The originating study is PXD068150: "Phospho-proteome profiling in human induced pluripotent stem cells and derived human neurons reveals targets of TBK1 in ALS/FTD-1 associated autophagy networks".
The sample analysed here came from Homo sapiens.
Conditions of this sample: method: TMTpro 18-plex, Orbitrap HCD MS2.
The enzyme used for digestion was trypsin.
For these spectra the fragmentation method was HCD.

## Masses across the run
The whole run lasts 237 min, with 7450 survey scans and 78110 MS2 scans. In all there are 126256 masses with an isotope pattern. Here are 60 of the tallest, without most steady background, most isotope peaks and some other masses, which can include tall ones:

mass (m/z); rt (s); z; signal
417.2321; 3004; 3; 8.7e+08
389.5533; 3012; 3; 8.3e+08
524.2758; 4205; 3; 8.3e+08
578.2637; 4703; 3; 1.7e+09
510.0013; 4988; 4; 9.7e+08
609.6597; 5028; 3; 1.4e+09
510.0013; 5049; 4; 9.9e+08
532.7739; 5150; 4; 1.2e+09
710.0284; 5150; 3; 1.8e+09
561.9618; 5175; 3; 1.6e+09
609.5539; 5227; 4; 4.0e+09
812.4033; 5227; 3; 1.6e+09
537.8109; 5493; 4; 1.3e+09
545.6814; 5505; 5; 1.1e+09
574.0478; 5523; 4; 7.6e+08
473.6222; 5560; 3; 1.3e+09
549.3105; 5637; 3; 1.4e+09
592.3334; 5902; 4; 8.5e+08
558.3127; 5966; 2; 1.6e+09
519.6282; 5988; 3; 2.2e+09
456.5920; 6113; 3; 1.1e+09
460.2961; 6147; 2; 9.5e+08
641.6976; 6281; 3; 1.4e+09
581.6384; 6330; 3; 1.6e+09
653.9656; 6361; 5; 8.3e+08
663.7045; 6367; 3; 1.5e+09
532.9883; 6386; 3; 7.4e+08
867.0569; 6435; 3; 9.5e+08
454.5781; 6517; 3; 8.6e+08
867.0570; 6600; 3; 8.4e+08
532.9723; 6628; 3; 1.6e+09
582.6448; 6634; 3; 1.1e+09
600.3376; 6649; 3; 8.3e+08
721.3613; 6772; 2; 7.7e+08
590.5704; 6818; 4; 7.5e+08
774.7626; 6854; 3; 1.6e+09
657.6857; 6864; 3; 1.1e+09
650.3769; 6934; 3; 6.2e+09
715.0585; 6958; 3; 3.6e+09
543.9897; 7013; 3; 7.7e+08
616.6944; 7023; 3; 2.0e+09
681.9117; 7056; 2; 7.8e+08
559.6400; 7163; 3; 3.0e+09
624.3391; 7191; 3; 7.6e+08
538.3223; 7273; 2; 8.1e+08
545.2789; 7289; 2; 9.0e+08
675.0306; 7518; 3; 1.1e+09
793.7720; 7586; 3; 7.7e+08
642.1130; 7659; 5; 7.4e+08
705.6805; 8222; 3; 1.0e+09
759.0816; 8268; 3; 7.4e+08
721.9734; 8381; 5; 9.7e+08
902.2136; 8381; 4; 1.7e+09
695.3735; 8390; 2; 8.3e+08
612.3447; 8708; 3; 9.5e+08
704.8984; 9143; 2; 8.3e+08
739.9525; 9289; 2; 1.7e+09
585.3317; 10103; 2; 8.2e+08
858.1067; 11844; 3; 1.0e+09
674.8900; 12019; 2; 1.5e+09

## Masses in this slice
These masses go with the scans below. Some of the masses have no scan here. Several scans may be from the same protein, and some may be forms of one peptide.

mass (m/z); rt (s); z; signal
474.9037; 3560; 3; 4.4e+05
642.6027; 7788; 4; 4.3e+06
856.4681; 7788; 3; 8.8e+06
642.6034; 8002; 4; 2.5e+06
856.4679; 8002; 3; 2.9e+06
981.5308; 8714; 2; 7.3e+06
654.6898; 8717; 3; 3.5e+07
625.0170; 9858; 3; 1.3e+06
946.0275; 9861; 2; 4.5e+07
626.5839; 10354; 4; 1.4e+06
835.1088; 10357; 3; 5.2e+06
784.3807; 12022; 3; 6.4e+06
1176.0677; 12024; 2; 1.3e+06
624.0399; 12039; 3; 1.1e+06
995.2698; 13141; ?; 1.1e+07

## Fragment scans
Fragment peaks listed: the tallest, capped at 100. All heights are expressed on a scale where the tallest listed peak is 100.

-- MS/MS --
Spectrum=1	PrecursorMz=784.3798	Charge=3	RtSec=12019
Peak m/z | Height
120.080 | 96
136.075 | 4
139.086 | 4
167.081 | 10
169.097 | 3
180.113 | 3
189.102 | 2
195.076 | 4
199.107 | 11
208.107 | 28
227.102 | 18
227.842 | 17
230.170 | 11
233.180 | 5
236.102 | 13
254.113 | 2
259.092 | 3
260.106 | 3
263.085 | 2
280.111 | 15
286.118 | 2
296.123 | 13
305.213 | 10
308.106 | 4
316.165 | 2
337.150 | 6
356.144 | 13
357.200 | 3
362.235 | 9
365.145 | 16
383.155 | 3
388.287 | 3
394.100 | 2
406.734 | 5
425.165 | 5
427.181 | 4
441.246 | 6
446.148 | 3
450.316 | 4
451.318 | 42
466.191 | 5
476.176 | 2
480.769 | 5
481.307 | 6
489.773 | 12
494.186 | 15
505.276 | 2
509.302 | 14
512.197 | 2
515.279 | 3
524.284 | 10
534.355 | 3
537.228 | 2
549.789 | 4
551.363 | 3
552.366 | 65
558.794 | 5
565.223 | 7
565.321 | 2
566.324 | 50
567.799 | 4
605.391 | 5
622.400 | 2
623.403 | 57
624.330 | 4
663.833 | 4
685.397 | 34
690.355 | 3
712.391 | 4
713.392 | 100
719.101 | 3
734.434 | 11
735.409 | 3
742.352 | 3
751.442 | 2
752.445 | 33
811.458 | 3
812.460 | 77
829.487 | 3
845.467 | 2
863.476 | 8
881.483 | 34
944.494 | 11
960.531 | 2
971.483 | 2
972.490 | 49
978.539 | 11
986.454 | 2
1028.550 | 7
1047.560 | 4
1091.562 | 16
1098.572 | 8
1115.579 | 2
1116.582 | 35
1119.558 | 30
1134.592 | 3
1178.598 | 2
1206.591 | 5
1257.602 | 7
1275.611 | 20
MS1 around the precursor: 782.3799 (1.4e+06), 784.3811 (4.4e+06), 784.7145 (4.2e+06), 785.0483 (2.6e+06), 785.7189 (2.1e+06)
Match: (tmtpro)-GFGFVC(cam)FSS(ph)PEEATK(tmtpro) (almost certain, 99%)
Protein: Polyadenylate-binding protein 1 (PABPC1, P11940) (or a close relative)
Annotation:
451.318 y1
552.366 y2
623.403 y3
752.445 y4
881.483 y5
441.246 y5²⁺
978.539 y6
489.773 y6²⁺
362.235 b1
509.302 b2
566.324 b3
713.392 b4
812.460 b5
972.490 b6
1119.558 b7
1206.591 b8
534.355 y2-H2O
605.391 y3-H2O
734.434 y4-H2O
863.476 y5-H2O
960.531 y6-H2O
480.769 y6-H2O²⁺
1047.560 y7-H3PO4
524.284 y7-H3PO4²⁺
1134.592 y8-H3PO4
567.799 y8-H3PO4²⁺
1275.611 b9-H3PO4
481.307 a2
685.397 a4
944.494 a6
1091.562 a7
1178.598 a8
199.107 internal PE-CO
227.102 internal PE
259.092 internal EE
260.106 internal VC(cam)
280.111 internal C(cam)F-CO
308.106 internal C(cam)F
356.144 internal PEE
394.100 internal S(ph)PE
427.181 internal PEEA
120.080 immonium F
305.213 tag ion

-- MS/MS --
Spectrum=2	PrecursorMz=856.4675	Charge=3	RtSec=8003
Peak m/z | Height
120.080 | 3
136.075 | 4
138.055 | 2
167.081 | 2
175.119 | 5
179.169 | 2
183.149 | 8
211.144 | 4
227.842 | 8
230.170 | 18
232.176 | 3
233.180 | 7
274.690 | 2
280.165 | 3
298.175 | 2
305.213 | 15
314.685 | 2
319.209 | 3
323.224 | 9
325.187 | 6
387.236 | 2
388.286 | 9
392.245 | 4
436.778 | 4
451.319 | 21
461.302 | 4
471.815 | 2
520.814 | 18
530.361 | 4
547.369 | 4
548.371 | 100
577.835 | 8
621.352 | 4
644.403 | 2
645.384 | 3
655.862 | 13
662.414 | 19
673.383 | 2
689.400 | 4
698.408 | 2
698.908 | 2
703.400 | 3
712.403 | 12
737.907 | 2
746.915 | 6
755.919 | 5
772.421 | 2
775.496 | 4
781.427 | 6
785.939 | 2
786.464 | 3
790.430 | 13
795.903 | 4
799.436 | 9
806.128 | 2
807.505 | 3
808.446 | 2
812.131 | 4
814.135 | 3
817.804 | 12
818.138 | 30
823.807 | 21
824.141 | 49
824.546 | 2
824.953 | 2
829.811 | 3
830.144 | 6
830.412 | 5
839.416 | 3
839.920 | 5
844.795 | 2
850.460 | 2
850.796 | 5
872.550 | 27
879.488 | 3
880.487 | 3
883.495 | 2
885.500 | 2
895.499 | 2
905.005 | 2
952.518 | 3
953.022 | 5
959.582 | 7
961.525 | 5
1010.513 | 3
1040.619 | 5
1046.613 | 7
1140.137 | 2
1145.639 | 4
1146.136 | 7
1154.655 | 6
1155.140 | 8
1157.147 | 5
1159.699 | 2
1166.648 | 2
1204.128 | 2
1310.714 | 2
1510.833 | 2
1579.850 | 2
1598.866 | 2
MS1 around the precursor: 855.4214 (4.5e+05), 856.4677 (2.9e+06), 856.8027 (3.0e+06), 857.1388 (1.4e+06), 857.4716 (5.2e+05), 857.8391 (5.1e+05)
Match: (tmtpro)-SK(tmtpro)TDNSS(ph)LSSPLNPK(tmtpro) (highly likely, 95%)
Protein: Tyrosine-protein kinase BAZ1B (BAZ1B, Q9UIG0)
Annotation:
451.319 y1
548.371 y2
274.690 y2²⁺
662.414 y3
775.496 y4
872.550 y5
436.778 y5²⁺
959.582 y6
1046.613 y7
1159.699 y8
392.245 b1
824.546 b2
1040.619 b4
520.814 b4²⁺
1154.655 b5
577.835 b5²⁺
621.352 b6²⁺
1010.513 b13²⁺
530.361 y2-H2O
644.403 y3-H2O
645.384 y3-NH3
1310.714 b7-H3PO4
655.862 b7-H3PO4²⁺
712.403 b8-H3PO4²⁺
1510.833 b9-H3PO4
755.919 b9-H3PO4²⁺
795.903 b9-H2O²⁺
799.436 b10-H3PO4²⁺
839.416 b10-H2O²⁺
961.525 b13-H3PO4²⁺
823.807 p-H3PO4³⁺
850.460 p-H2O³⁺
850.796 p-NH3³⁺
183.149 internal PL-CO
211.144 internal PL
280.165 internal SPL-H2O
298.175 internal SPL
325.187 internal PLN
305.213 tag ion
824.141 p-H3PO4³⁺ isotope
839.920 b10-H2O²⁺ isotope

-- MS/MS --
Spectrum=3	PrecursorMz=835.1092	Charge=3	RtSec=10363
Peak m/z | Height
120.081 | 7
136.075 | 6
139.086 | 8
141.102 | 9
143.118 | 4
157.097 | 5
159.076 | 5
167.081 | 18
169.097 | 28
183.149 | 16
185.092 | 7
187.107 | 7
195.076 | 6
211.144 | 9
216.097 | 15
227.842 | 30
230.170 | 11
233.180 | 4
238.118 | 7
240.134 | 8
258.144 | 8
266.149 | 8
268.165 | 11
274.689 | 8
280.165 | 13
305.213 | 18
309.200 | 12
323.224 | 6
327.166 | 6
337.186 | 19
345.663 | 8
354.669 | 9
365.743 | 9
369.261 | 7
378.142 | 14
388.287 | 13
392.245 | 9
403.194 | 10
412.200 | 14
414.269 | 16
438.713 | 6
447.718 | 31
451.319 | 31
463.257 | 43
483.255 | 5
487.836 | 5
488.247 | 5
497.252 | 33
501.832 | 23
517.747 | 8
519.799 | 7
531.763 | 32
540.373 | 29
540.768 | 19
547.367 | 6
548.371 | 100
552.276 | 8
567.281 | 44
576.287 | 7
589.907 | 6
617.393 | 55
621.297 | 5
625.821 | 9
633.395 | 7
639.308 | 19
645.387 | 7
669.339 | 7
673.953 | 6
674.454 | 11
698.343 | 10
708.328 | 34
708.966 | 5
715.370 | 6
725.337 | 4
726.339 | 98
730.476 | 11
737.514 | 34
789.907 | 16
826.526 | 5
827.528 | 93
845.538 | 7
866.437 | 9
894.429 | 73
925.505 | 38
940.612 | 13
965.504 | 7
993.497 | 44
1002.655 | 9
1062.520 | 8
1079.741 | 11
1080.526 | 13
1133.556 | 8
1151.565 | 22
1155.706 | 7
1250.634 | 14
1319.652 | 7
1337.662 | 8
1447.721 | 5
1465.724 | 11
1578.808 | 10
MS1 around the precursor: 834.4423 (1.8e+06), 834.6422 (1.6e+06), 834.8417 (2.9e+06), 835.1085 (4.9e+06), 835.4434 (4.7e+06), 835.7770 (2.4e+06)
Match: (tmtpro)-SC(cam)SSPAVSAVSQLPLS(ph)PK(tmtpro) (almost certain, 99%)
Protein: Little elongation complex subunit 1 (ICE1, Q9Y2F5)
Annotation:
451.319 y1
548.371 y2
274.689 y2²⁺
715.370 y3
925.505 y5
463.257 y5²⁺
519.799 y6²⁺
392.245 b1
552.276 b2
639.308 b3
726.339 b4
894.429 b6
993.497 b7
1080.526 b8
1151.565 b9
1250.634 b10
1337.662 b11
1465.724 b12
1578.808 b13
617.393 y3-H3PO4
698.343 y3-NH3
309.200 y3-H3PO4²⁺
730.476 y4-H3PO4
365.743 y4-H3PO4²⁺
827.528 y5-H3PO4
414.269 y5-H3PO4²⁺
940.612 y6-H3PO4
1155.706 y8-H3PO4
621.297 b3-H2O
708.328 b4-H2O
1062.520 b8-H2O
1133.556 b9-H2O
1319.652 b11-H2O
1447.721 b12-H2O
866.437 a6
965.504 a7
141.102 internal PA-CO
157.097 internal SP-CO
159.076 internal SA
167.081 internal SP-H2O
169.097 internal PA
183.149 internal LP-CO
185.092 internal SP
187.107 internal VS
211.144 internal LP
216.097 internal SQ
240.134 internal AVS-H2O
258.144 internal AVS
268.165 internal PAV
378.142 internal PLS(ph)
305.213 tag ion

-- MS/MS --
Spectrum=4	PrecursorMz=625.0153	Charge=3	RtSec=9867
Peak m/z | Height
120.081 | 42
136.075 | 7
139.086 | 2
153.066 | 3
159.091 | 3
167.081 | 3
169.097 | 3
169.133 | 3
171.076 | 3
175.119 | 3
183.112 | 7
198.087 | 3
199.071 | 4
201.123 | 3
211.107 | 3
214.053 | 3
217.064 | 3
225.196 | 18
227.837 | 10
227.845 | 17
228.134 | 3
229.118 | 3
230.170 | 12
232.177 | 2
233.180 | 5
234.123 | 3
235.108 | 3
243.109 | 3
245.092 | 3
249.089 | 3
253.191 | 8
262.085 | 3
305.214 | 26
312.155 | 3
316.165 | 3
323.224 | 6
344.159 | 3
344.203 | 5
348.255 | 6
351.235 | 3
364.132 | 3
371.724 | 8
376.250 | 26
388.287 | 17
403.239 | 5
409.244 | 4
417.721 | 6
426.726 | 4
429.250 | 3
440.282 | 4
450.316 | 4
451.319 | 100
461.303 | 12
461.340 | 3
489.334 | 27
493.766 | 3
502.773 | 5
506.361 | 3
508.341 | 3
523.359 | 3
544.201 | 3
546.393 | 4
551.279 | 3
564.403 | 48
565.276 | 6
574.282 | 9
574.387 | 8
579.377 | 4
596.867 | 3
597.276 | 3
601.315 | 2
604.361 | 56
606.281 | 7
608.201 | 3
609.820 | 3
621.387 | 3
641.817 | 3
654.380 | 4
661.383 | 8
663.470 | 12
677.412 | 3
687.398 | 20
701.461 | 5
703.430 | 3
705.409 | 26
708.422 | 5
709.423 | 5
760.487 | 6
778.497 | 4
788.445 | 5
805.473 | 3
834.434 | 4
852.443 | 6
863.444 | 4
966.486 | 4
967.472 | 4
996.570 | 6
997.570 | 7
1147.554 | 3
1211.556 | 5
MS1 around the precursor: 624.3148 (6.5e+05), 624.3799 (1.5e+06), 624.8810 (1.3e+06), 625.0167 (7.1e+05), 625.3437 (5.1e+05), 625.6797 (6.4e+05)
Match: unassigned

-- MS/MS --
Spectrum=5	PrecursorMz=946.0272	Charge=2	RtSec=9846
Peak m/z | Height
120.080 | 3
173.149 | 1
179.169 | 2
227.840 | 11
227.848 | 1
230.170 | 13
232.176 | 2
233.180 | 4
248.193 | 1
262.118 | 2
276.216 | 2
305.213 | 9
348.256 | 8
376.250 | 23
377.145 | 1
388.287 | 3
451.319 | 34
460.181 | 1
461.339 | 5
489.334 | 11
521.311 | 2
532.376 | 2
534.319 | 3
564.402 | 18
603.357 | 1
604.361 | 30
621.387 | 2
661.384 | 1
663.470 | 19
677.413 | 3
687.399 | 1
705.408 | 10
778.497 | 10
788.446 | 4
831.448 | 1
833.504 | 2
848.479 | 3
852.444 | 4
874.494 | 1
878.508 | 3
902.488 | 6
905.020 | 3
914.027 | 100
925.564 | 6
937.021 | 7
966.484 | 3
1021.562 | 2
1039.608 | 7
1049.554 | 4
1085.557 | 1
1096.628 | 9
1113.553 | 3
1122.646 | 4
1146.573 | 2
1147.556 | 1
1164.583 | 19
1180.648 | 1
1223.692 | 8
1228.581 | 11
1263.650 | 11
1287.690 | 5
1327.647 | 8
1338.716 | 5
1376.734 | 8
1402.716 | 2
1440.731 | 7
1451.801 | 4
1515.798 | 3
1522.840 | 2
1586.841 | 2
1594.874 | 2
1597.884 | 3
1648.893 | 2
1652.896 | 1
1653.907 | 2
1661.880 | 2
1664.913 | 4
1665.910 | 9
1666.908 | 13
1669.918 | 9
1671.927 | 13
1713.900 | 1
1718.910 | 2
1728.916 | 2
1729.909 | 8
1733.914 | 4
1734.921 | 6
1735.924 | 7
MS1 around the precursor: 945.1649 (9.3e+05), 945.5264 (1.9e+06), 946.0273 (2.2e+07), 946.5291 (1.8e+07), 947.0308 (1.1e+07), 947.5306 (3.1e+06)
Match: (tmtpro)-ALDTM(ox)NFDVIK(tmtpro) (almost certain, 99%)
Protein: Polyadenylate-binding protein 1 (PABPC1, P11940) (or a close relative)
Annotation:
451.319 y1
564.402 y2
663.470 y3
778.497 y4
925.564 y5
1039.608 y6
1287.690 y8
1402.716 y9
1515.798 y10
376.250 b1
489.334 b2
604.361 b3
705.408 b4
852.444 b5
966.484 b6
1113.553 b7
1228.581 b8
1327.647 b9
1440.731 b10
1122.646 y7-CH4SO
1223.692 y8-CH4SO
1338.716 y9-CH4SO
1451.801 y10-CH4SO
687.399 b4-H2O
788.446 b5-CH4SO
902.488 b6-CH4SO
1049.554 b7-CH4SO
1164.583 b8-CH4SO
1263.650 b9-CH4SO
1376.734 b10-CH4SO
348.256 a1
461.339 a2
677.413 a4
1085.557 a7
914.027 p-CH4SO²⁺
937.021 p-H2O²⁺
377.145 internal NFD
120.080 immonium F
305.213 tag ion

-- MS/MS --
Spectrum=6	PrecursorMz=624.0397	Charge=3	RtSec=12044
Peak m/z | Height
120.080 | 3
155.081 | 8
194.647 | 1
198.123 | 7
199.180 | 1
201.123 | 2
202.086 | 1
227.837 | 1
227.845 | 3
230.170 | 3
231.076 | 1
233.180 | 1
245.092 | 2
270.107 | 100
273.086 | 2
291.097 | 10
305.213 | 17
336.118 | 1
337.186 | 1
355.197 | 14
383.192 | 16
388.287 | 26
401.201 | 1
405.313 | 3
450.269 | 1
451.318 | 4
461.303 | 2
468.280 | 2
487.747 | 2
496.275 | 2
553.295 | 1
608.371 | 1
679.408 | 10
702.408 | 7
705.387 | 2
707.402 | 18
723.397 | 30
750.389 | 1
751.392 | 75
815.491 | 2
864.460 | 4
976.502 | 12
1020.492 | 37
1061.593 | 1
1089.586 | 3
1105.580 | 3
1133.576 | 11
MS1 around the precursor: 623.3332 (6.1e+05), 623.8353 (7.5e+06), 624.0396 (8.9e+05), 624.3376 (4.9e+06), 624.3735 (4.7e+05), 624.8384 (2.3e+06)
Match: (tmtpro)-SLETEILESLK(tmtpro) (about even, 60%)
Protein: Nestin (NES, P48681), if the peptide is right
Annotation:
451.318 y1
864.460 b5
305.213 tag ion

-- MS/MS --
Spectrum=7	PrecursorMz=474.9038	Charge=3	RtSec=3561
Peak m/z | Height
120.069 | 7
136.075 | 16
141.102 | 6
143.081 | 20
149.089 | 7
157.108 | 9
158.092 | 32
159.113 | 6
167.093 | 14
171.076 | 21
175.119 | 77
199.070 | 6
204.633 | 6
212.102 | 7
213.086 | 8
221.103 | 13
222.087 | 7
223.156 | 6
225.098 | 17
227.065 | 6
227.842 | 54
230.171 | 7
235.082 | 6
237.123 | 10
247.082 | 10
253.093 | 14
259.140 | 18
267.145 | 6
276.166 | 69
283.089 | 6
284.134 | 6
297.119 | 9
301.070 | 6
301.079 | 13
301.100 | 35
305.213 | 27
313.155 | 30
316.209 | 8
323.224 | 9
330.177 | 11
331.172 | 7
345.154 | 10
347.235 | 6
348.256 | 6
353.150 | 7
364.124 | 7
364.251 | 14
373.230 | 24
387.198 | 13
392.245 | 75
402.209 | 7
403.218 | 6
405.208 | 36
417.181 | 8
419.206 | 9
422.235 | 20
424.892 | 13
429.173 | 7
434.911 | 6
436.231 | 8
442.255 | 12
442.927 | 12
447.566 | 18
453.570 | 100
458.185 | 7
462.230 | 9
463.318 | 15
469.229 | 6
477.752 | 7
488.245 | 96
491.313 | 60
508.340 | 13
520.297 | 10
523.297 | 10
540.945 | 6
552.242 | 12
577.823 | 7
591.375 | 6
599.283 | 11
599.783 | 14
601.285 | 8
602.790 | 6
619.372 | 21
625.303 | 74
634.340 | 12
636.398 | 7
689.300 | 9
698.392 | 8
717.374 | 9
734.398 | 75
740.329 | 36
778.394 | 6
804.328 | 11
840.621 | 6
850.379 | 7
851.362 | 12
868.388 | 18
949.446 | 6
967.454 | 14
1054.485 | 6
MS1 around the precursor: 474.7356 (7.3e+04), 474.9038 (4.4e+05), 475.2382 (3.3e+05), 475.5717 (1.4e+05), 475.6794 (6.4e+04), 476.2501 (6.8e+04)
Match: (tmtpro)-SVQDHM(ox)ETR (almost certain, 99%)
Protein: Tyrosine-protein kinase BAZ1B (BAZ1B, Q9UIG0)
Annotation:
175.119 y1
276.166 y2
405.208 y3
552.242 y4
689.300 y5
345.154 y5²⁺
804.328 y6
392.245 b1
491.313 b2
619.372 b3
734.398 b4
436.231 b5²⁺
157.108 y1-H2O
158.092 y1-NH3
259.140 y2-NH3
387.198 y3-H2O
488.245 y4-CH4SO
625.303 y5-CH4SO
313.155 y5-CH4SO²⁺
740.329 y6-CH4SO
868.388 y7-CH4SO
458.185 y7-NH3²⁺
967.454 y8-CH4SO
717.374 b4-NH3
364.251 a1
463.318 a2
591.375 a3
453.570 p-CH4SO³⁺
469.229 p-NH3³⁺
305.213 tag ion

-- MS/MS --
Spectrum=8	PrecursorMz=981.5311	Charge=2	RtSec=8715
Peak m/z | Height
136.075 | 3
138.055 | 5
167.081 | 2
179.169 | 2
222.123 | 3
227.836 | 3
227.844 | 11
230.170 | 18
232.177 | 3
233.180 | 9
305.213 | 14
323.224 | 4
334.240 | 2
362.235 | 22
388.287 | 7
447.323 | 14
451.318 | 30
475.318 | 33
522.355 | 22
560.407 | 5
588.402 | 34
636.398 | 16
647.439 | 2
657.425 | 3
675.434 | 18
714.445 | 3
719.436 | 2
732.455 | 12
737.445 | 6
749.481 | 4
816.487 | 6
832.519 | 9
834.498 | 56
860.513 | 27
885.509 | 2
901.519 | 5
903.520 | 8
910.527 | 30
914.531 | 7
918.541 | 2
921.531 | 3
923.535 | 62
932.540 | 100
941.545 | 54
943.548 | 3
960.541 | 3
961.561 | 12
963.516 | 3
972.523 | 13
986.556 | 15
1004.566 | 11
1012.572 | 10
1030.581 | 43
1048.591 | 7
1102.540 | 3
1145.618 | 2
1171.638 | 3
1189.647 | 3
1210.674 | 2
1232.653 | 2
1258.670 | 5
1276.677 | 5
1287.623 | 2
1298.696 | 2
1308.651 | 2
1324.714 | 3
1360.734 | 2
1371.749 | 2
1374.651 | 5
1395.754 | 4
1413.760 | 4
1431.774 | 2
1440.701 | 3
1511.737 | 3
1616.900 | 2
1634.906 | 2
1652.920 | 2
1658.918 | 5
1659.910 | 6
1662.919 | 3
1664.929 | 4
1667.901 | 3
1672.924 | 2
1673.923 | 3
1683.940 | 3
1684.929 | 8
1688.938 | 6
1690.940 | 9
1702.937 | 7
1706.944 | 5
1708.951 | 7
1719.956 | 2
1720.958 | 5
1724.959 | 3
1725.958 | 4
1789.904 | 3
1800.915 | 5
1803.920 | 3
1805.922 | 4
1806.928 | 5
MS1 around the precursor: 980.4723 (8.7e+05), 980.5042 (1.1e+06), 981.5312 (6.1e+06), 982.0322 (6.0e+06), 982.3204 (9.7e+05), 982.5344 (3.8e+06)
Match: (tmtpro)-GLLSGQTS(ph)PTNAK(tmtpro) (almost certain, 98%)
Protein: BLOC-1-related complex subunit 5 (BORCS5, Q969J3)
Annotation:
451.318 y1
522.355 y2
636.398 y3
737.445 y4
834.498 y5
1102.540 y7
1287.623 y9
1374.651 y10
362.235 b1
475.318 b2
588.402 b3
675.434 b4
732.455 b5
860.513 b6
961.561 b7
1440.701 b11
1511.737 b12
719.436 y4-H2O
816.487 y5-H2O
903.520 y6-H3PO4
1004.566 y7-H3PO4
1189.647 y9-H3PO4
1276.677 y10-H3PO4
657.425 b4-H2O
714.445 b5-H2O
943.548 b7-H2O
1030.581 b8-H3PO4
1308.651 b10-H2O
1413.760 b12-H3PO4
334.240 a1
447.323 a2
560.407 a3
647.439 a4
832.519 a6
932.540 p-H3PO4²⁺
972.523 p-H2O²⁺
305.213 tag ion

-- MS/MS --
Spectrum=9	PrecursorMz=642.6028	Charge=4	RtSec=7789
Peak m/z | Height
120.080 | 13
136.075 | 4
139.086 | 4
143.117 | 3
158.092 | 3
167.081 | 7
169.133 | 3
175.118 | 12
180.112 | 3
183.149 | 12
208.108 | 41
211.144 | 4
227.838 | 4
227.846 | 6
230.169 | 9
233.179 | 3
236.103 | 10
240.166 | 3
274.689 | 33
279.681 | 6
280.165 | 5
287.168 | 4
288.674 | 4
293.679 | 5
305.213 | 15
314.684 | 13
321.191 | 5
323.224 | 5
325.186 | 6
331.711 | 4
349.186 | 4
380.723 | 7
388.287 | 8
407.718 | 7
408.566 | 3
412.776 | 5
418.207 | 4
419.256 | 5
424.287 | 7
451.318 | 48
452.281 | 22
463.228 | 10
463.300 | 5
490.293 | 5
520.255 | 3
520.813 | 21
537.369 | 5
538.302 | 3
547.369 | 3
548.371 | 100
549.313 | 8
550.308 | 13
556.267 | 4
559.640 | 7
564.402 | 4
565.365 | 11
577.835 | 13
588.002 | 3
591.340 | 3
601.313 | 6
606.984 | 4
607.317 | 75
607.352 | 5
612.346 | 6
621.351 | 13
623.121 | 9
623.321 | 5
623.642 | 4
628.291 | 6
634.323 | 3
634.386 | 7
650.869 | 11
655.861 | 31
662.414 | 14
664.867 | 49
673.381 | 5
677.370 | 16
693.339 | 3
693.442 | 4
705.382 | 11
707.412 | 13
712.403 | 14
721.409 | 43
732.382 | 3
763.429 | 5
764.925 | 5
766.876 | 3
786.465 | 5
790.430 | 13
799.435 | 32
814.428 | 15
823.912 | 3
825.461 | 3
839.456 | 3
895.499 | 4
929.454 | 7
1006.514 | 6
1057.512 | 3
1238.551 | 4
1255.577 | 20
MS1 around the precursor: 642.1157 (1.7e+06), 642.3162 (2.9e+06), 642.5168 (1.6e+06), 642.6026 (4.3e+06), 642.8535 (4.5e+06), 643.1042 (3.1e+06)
The same neutral mass as scan 2, at another charge, but 4 min earlier. A modification may sit on another residue here, which would move the fragments between the two sites. Recurring here: that scan's b4²⁺, b5²⁺, b6²⁺, y1, y2, y2²⁺ and y3.
Match: (tmtpro)-SK(tmtpro)TDNSSLSS(ph)PLNPK(tmtpro) (highly likely, 85%)
Protein: Tyrosine-protein kinase BAZ1B (BAZ1B, Q9UIG0)
Annotation:
451.318 y1
548.371 y2
274.689 y2²⁺
662.414 y3
331.711 y3²⁺
412.776 b2²⁺
463.300 b3²⁺
520.813 b4²⁺
577.835 b5²⁺
621.351 b6²⁺
664.867 b7²⁺
721.409 b8²⁺
764.925 b9²⁺
612.346 b6-H2O²⁺
655.861 b7-H2O²⁺
712.403 b8-H2O²⁺
799.435 b10-H3PO4²⁺
183.149 internal PL-CO
211.144 internal PL
325.186 internal PLN
763.429 internal K(tmtpro)TDN
305.213 tag ion

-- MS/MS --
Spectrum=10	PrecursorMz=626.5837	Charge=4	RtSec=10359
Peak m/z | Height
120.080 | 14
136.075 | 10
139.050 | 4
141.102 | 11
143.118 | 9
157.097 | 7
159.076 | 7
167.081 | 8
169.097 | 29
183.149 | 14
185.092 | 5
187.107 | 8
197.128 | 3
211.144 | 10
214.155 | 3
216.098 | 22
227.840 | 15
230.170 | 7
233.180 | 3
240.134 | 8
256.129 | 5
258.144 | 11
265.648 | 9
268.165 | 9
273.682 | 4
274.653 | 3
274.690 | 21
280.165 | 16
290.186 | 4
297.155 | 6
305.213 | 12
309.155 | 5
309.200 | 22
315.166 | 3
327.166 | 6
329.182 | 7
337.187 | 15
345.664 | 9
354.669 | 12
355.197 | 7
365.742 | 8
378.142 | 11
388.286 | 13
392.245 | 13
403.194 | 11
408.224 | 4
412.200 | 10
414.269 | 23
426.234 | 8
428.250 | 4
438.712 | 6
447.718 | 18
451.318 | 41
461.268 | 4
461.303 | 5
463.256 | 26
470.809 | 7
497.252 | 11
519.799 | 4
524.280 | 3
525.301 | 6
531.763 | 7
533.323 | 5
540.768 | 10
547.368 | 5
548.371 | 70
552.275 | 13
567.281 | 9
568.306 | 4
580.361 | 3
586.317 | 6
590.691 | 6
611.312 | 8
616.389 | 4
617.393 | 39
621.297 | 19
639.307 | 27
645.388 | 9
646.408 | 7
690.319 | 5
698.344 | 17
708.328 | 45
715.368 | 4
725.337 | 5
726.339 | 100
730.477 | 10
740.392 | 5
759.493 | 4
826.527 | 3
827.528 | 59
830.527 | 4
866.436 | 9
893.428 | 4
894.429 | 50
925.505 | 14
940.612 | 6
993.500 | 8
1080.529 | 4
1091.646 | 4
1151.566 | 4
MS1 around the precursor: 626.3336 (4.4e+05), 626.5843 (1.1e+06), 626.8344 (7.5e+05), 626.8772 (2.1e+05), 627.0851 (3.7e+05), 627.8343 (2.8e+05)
Same neutral mass as scan 3, at another charge and at about the same time. The peaks in common include that scan's b9, y1, y2, y2²⁺, y3, y5, y5²⁺ and y6²⁺.
Match: (tmtpro)-SC(cam)SSPAVSAVSQLPLS(ph)PK(tmtpro) (almost certain, 99%)
Protein: Little elongation complex subunit 1 (ICE1, Q9Y2F5)
Annotation:
451.318 y1
548.371 y2
274.690 y2²⁺
715.368 y3
925.505 y5
463.256 y5²⁺
519.799 y6²⁺
392.245 b1
552.275 b2
639.307 b3
726.339 b4
894.429 b6
993.500 b7
1080.529 b8
1151.566 b9
617.393 y3-H3PO4
698.344 y3-NH3
309.200 y3-H3PO4²⁺
730.477 y4-H3PO4
365.742 y4-H3PO4²⁺
827.528 y5-H3PO4
414.269 y5-H3PO4²⁺
940.612 y6-H3PO4
470.809 y6-H3PO4²⁺
621.297 b3-H2O
708.328 b4-H2O
524.280 a2
611.312 a3
866.436 a6
141.102 internal PA-CO
157.097 internal SP-CO
159.076 internal SA
167.081 internal SP-H2O
169.097 internal PA
183.149 internal LP-CO
185.092 internal SP
187.107 internal VS
211.144 internal LP
216.098 internal SQ
240.134 internal AVS-H2O
256.129 internal SPA
258.144 internal AVS
268.165 internal PAV
297.155 internal VSQ-H2O
315.166 internal VSQ
329.182 internal SQL
355.197 internal SPAV
378.142 internal PLS(ph)
426.234 internal SQLP
428.250 internal VSQL
525.301 internal PAVSAV
305.213 tag ion

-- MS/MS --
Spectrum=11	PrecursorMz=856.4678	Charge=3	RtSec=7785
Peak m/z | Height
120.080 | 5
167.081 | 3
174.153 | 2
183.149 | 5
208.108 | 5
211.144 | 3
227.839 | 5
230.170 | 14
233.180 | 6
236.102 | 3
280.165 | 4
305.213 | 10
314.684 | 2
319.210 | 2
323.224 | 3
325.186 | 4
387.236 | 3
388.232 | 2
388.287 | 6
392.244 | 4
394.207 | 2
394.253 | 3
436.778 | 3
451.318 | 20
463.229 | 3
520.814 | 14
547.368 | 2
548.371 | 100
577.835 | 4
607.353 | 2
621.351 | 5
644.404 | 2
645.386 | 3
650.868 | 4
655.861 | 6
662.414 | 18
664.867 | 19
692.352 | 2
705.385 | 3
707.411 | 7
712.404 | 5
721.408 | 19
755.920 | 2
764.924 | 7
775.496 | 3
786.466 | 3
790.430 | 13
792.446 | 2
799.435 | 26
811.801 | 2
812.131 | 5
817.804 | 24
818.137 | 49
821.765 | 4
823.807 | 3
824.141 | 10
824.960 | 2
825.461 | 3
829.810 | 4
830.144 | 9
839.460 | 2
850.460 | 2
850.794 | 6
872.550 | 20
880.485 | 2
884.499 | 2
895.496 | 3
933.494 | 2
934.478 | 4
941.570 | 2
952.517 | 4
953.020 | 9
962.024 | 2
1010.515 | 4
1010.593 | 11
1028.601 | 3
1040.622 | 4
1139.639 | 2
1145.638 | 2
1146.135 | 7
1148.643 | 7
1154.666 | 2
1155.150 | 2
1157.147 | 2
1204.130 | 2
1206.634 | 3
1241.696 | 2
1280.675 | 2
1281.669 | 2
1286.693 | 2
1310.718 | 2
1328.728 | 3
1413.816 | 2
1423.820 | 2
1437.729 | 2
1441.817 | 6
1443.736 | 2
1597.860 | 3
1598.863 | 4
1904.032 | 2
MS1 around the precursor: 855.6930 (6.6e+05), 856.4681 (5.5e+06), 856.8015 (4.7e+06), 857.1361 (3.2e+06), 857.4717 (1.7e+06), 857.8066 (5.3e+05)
The same neutral mass as scan 9, in a different charge state and at about the same time. Recurring here: scan 9's b5²⁺, b6²⁺, b7²⁺, b8²⁺, b9²⁺, y1, y2 and y3.
Match: (tmtpro)-SK(tmtpro)TDNSSLSS(ph)PLNPK(tmtpro) (highly likely, 90%); or (tmtpro)-SK(tmtpro)TDNSSLS(ph)SPLNPK(tmtpro) (less likely, 5%)
These differ only in where the modification sits.
Protein: Tyrosine-protein kinase BAZ1B (BAZ1B, Q9UIG0)
Annotation, assuming the first:
451.318 y1
548.371 y2
662.414 y3
775.496 y4
872.550 y5
436.778 y5²⁺
392.244 b1
1040.622 b4
520.814 b4²⁺
1154.666 b5
577.835 b5²⁺
1241.696 b6
621.351 b6²⁺
1328.728 b7
664.867 b7²⁺
1441.817 b8
721.408 b8²⁺
764.924 b9²⁺
1010.515 b13²⁺
644.404 y3-H2O
645.386 y3-NH3
941.570 y6-H3PO4
1028.601 y7-H3PO4
1310.718 b7-H2O
655.861 b7-H2O²⁺
712.404 b8-H2O²⁺
755.920 b9-H2O²⁺
1597.860 b10-H3PO4
799.435 b10-H3PO4²⁺
1413.816 a8
823.807 p-H3PO4³⁺
850.460 p-H2O³⁺
850.794 p-NH3³⁺
183.149 internal PL-CO
211.144 internal PL
325.186 internal PLN
305.213 tag ion
1598.863 b10-H3PO4 isotope

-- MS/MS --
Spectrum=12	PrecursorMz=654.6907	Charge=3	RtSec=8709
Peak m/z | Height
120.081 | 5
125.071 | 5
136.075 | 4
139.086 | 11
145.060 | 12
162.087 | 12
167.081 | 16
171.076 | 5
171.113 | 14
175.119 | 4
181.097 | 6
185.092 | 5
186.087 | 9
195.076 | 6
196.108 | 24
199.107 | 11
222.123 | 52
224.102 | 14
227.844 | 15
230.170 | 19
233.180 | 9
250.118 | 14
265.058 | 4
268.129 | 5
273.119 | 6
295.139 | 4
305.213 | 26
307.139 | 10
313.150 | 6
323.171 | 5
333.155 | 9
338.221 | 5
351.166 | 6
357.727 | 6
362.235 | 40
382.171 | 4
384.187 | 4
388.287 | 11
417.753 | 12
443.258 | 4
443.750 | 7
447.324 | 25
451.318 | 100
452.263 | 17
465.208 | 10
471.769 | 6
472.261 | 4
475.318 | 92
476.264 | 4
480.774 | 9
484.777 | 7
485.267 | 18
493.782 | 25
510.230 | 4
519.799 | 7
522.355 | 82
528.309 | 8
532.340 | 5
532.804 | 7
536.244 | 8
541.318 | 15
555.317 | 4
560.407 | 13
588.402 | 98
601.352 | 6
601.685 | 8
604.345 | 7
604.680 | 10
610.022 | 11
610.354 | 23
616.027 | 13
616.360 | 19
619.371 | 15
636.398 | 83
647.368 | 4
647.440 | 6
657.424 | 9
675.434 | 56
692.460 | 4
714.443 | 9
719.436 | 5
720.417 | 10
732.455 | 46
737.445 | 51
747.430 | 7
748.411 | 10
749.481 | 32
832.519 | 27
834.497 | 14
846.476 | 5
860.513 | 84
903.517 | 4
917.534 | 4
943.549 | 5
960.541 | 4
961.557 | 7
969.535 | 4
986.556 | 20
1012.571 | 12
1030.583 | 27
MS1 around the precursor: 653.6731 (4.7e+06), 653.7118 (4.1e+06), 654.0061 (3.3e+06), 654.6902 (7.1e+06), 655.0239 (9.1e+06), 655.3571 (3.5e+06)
Same neutral mass as scan 8, at another charge and at about the same time. The peaks in common include that scan's b5, b6, b7, y1, y2, y3, y4 and y5.
Match: (tmtpro)-GLLSGQTS(ph)PTNAK(tmtpro) (almost certain, 99%)
Protein: BLOC-1-related complex subunit 5 (BORCS5, Q969J3)
Annotation:
451.318 y1
522.355 y2
636.398 y3
737.445 y4
834.497 y5
417.753 y5²⁺
362.235 b1
475.318 b2
588.402 b3
675.434 b4
732.455 b5
860.513 b6
961.557 b7
619.371 y3-NH3
719.436 y4-H2O
720.417 y4-NH3
903.517 y6-H3PO4
452.263 y6-H3PO4²⁺
657.424 b4-H2O
714.443 b5-H2O
943.549 b7-H2O
1030.583 b8-H3PO4
447.324 a2
560.407 a3
647.440 a4
832.519 a6
145.060 internal SG
171.113 internal PT-CO
181.097 internal PT-H2O
186.087 internal GQ
199.107 internal PT
265.058 internal S(ph)P
273.119 internal SGQ
295.139 internal PTN-H2O
313.150 internal PTN
384.187 internal PTNA
305.213 tag ion

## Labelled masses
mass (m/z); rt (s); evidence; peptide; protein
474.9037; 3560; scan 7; (tmtpro)-SVQDHM(ox)ETR; BAZ1B
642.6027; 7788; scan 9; (tmtpro)-SK(tmtpro)TDNSSLSS(ph)PLNPK(tmtpro); BAZ1B
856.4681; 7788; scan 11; (tmtpro)-SK(tmtpro)TDNSSLSS(ph)PLNPK(tmtpro) (site uncertain); BAZ1B
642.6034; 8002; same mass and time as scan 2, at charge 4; (tmtpro)-SK(tmtpro)TDNSS(ph)LSSPLNPK(tmtpro); BAZ1B
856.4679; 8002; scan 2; (tmtpro)-SK(tmtpro)TDNSS(ph)LSSPLNPK(tmtpro); BAZ1B
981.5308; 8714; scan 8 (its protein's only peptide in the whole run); (tmtpro)-GLLSGQTS(ph)PTNAK(tmtpro); BORCS5 (rests on one peptide)
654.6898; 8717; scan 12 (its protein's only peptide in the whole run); (tmtpro)-GLLSGQTS(ph)PTNAK(tmtpro); BORCS5 (rests on one peptide)
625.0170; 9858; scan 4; unknown; -
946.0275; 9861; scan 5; (tmtpro)-ALDTM(ox)NFDVIK(tmtpro); PABPC1 (or a close relative)
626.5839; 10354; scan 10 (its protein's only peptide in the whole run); (tmtpro)-SC(cam)SSPAVSAVSQLPLS(ph)PK(tmtpro); ICE1 (rests on one peptide)
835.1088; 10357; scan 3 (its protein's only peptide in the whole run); (tmtpro)-SC(cam)SSPAVSAVSQLPLS(ph)PK(tmtpro); ICE1 (rests on one peptide)
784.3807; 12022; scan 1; (tmtpro)-GFGFVC(cam)FSS(ph)PEEATK(tmtpro); PABPC1 (or a close relative)
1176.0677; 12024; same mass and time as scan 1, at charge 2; (tmtpro)-GFGFVC(cam)FSS(ph)PEEATK(tmtpro); PABPC1 (or a close relative)
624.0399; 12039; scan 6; (tmtpro)-SLETEILESLK(tmtpro) (uncertain); NES, if the peptide is right
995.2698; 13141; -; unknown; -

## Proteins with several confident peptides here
- Scans 1 and 5: 2 peptides of Polyadenylate-binding protein 1 (PABPC1, P11940). These scans cover residues 68-78 and 334-348 of its 636 residues. Each could also come from a close relative.
- Scans 2, 7, 9 and 11: 2 peptides of Tyrosine-protein kinase BAZ1B (BAZ1B, Q9UIG0). These scans cover residues 321-335 and 761-769 of its 1483 residues.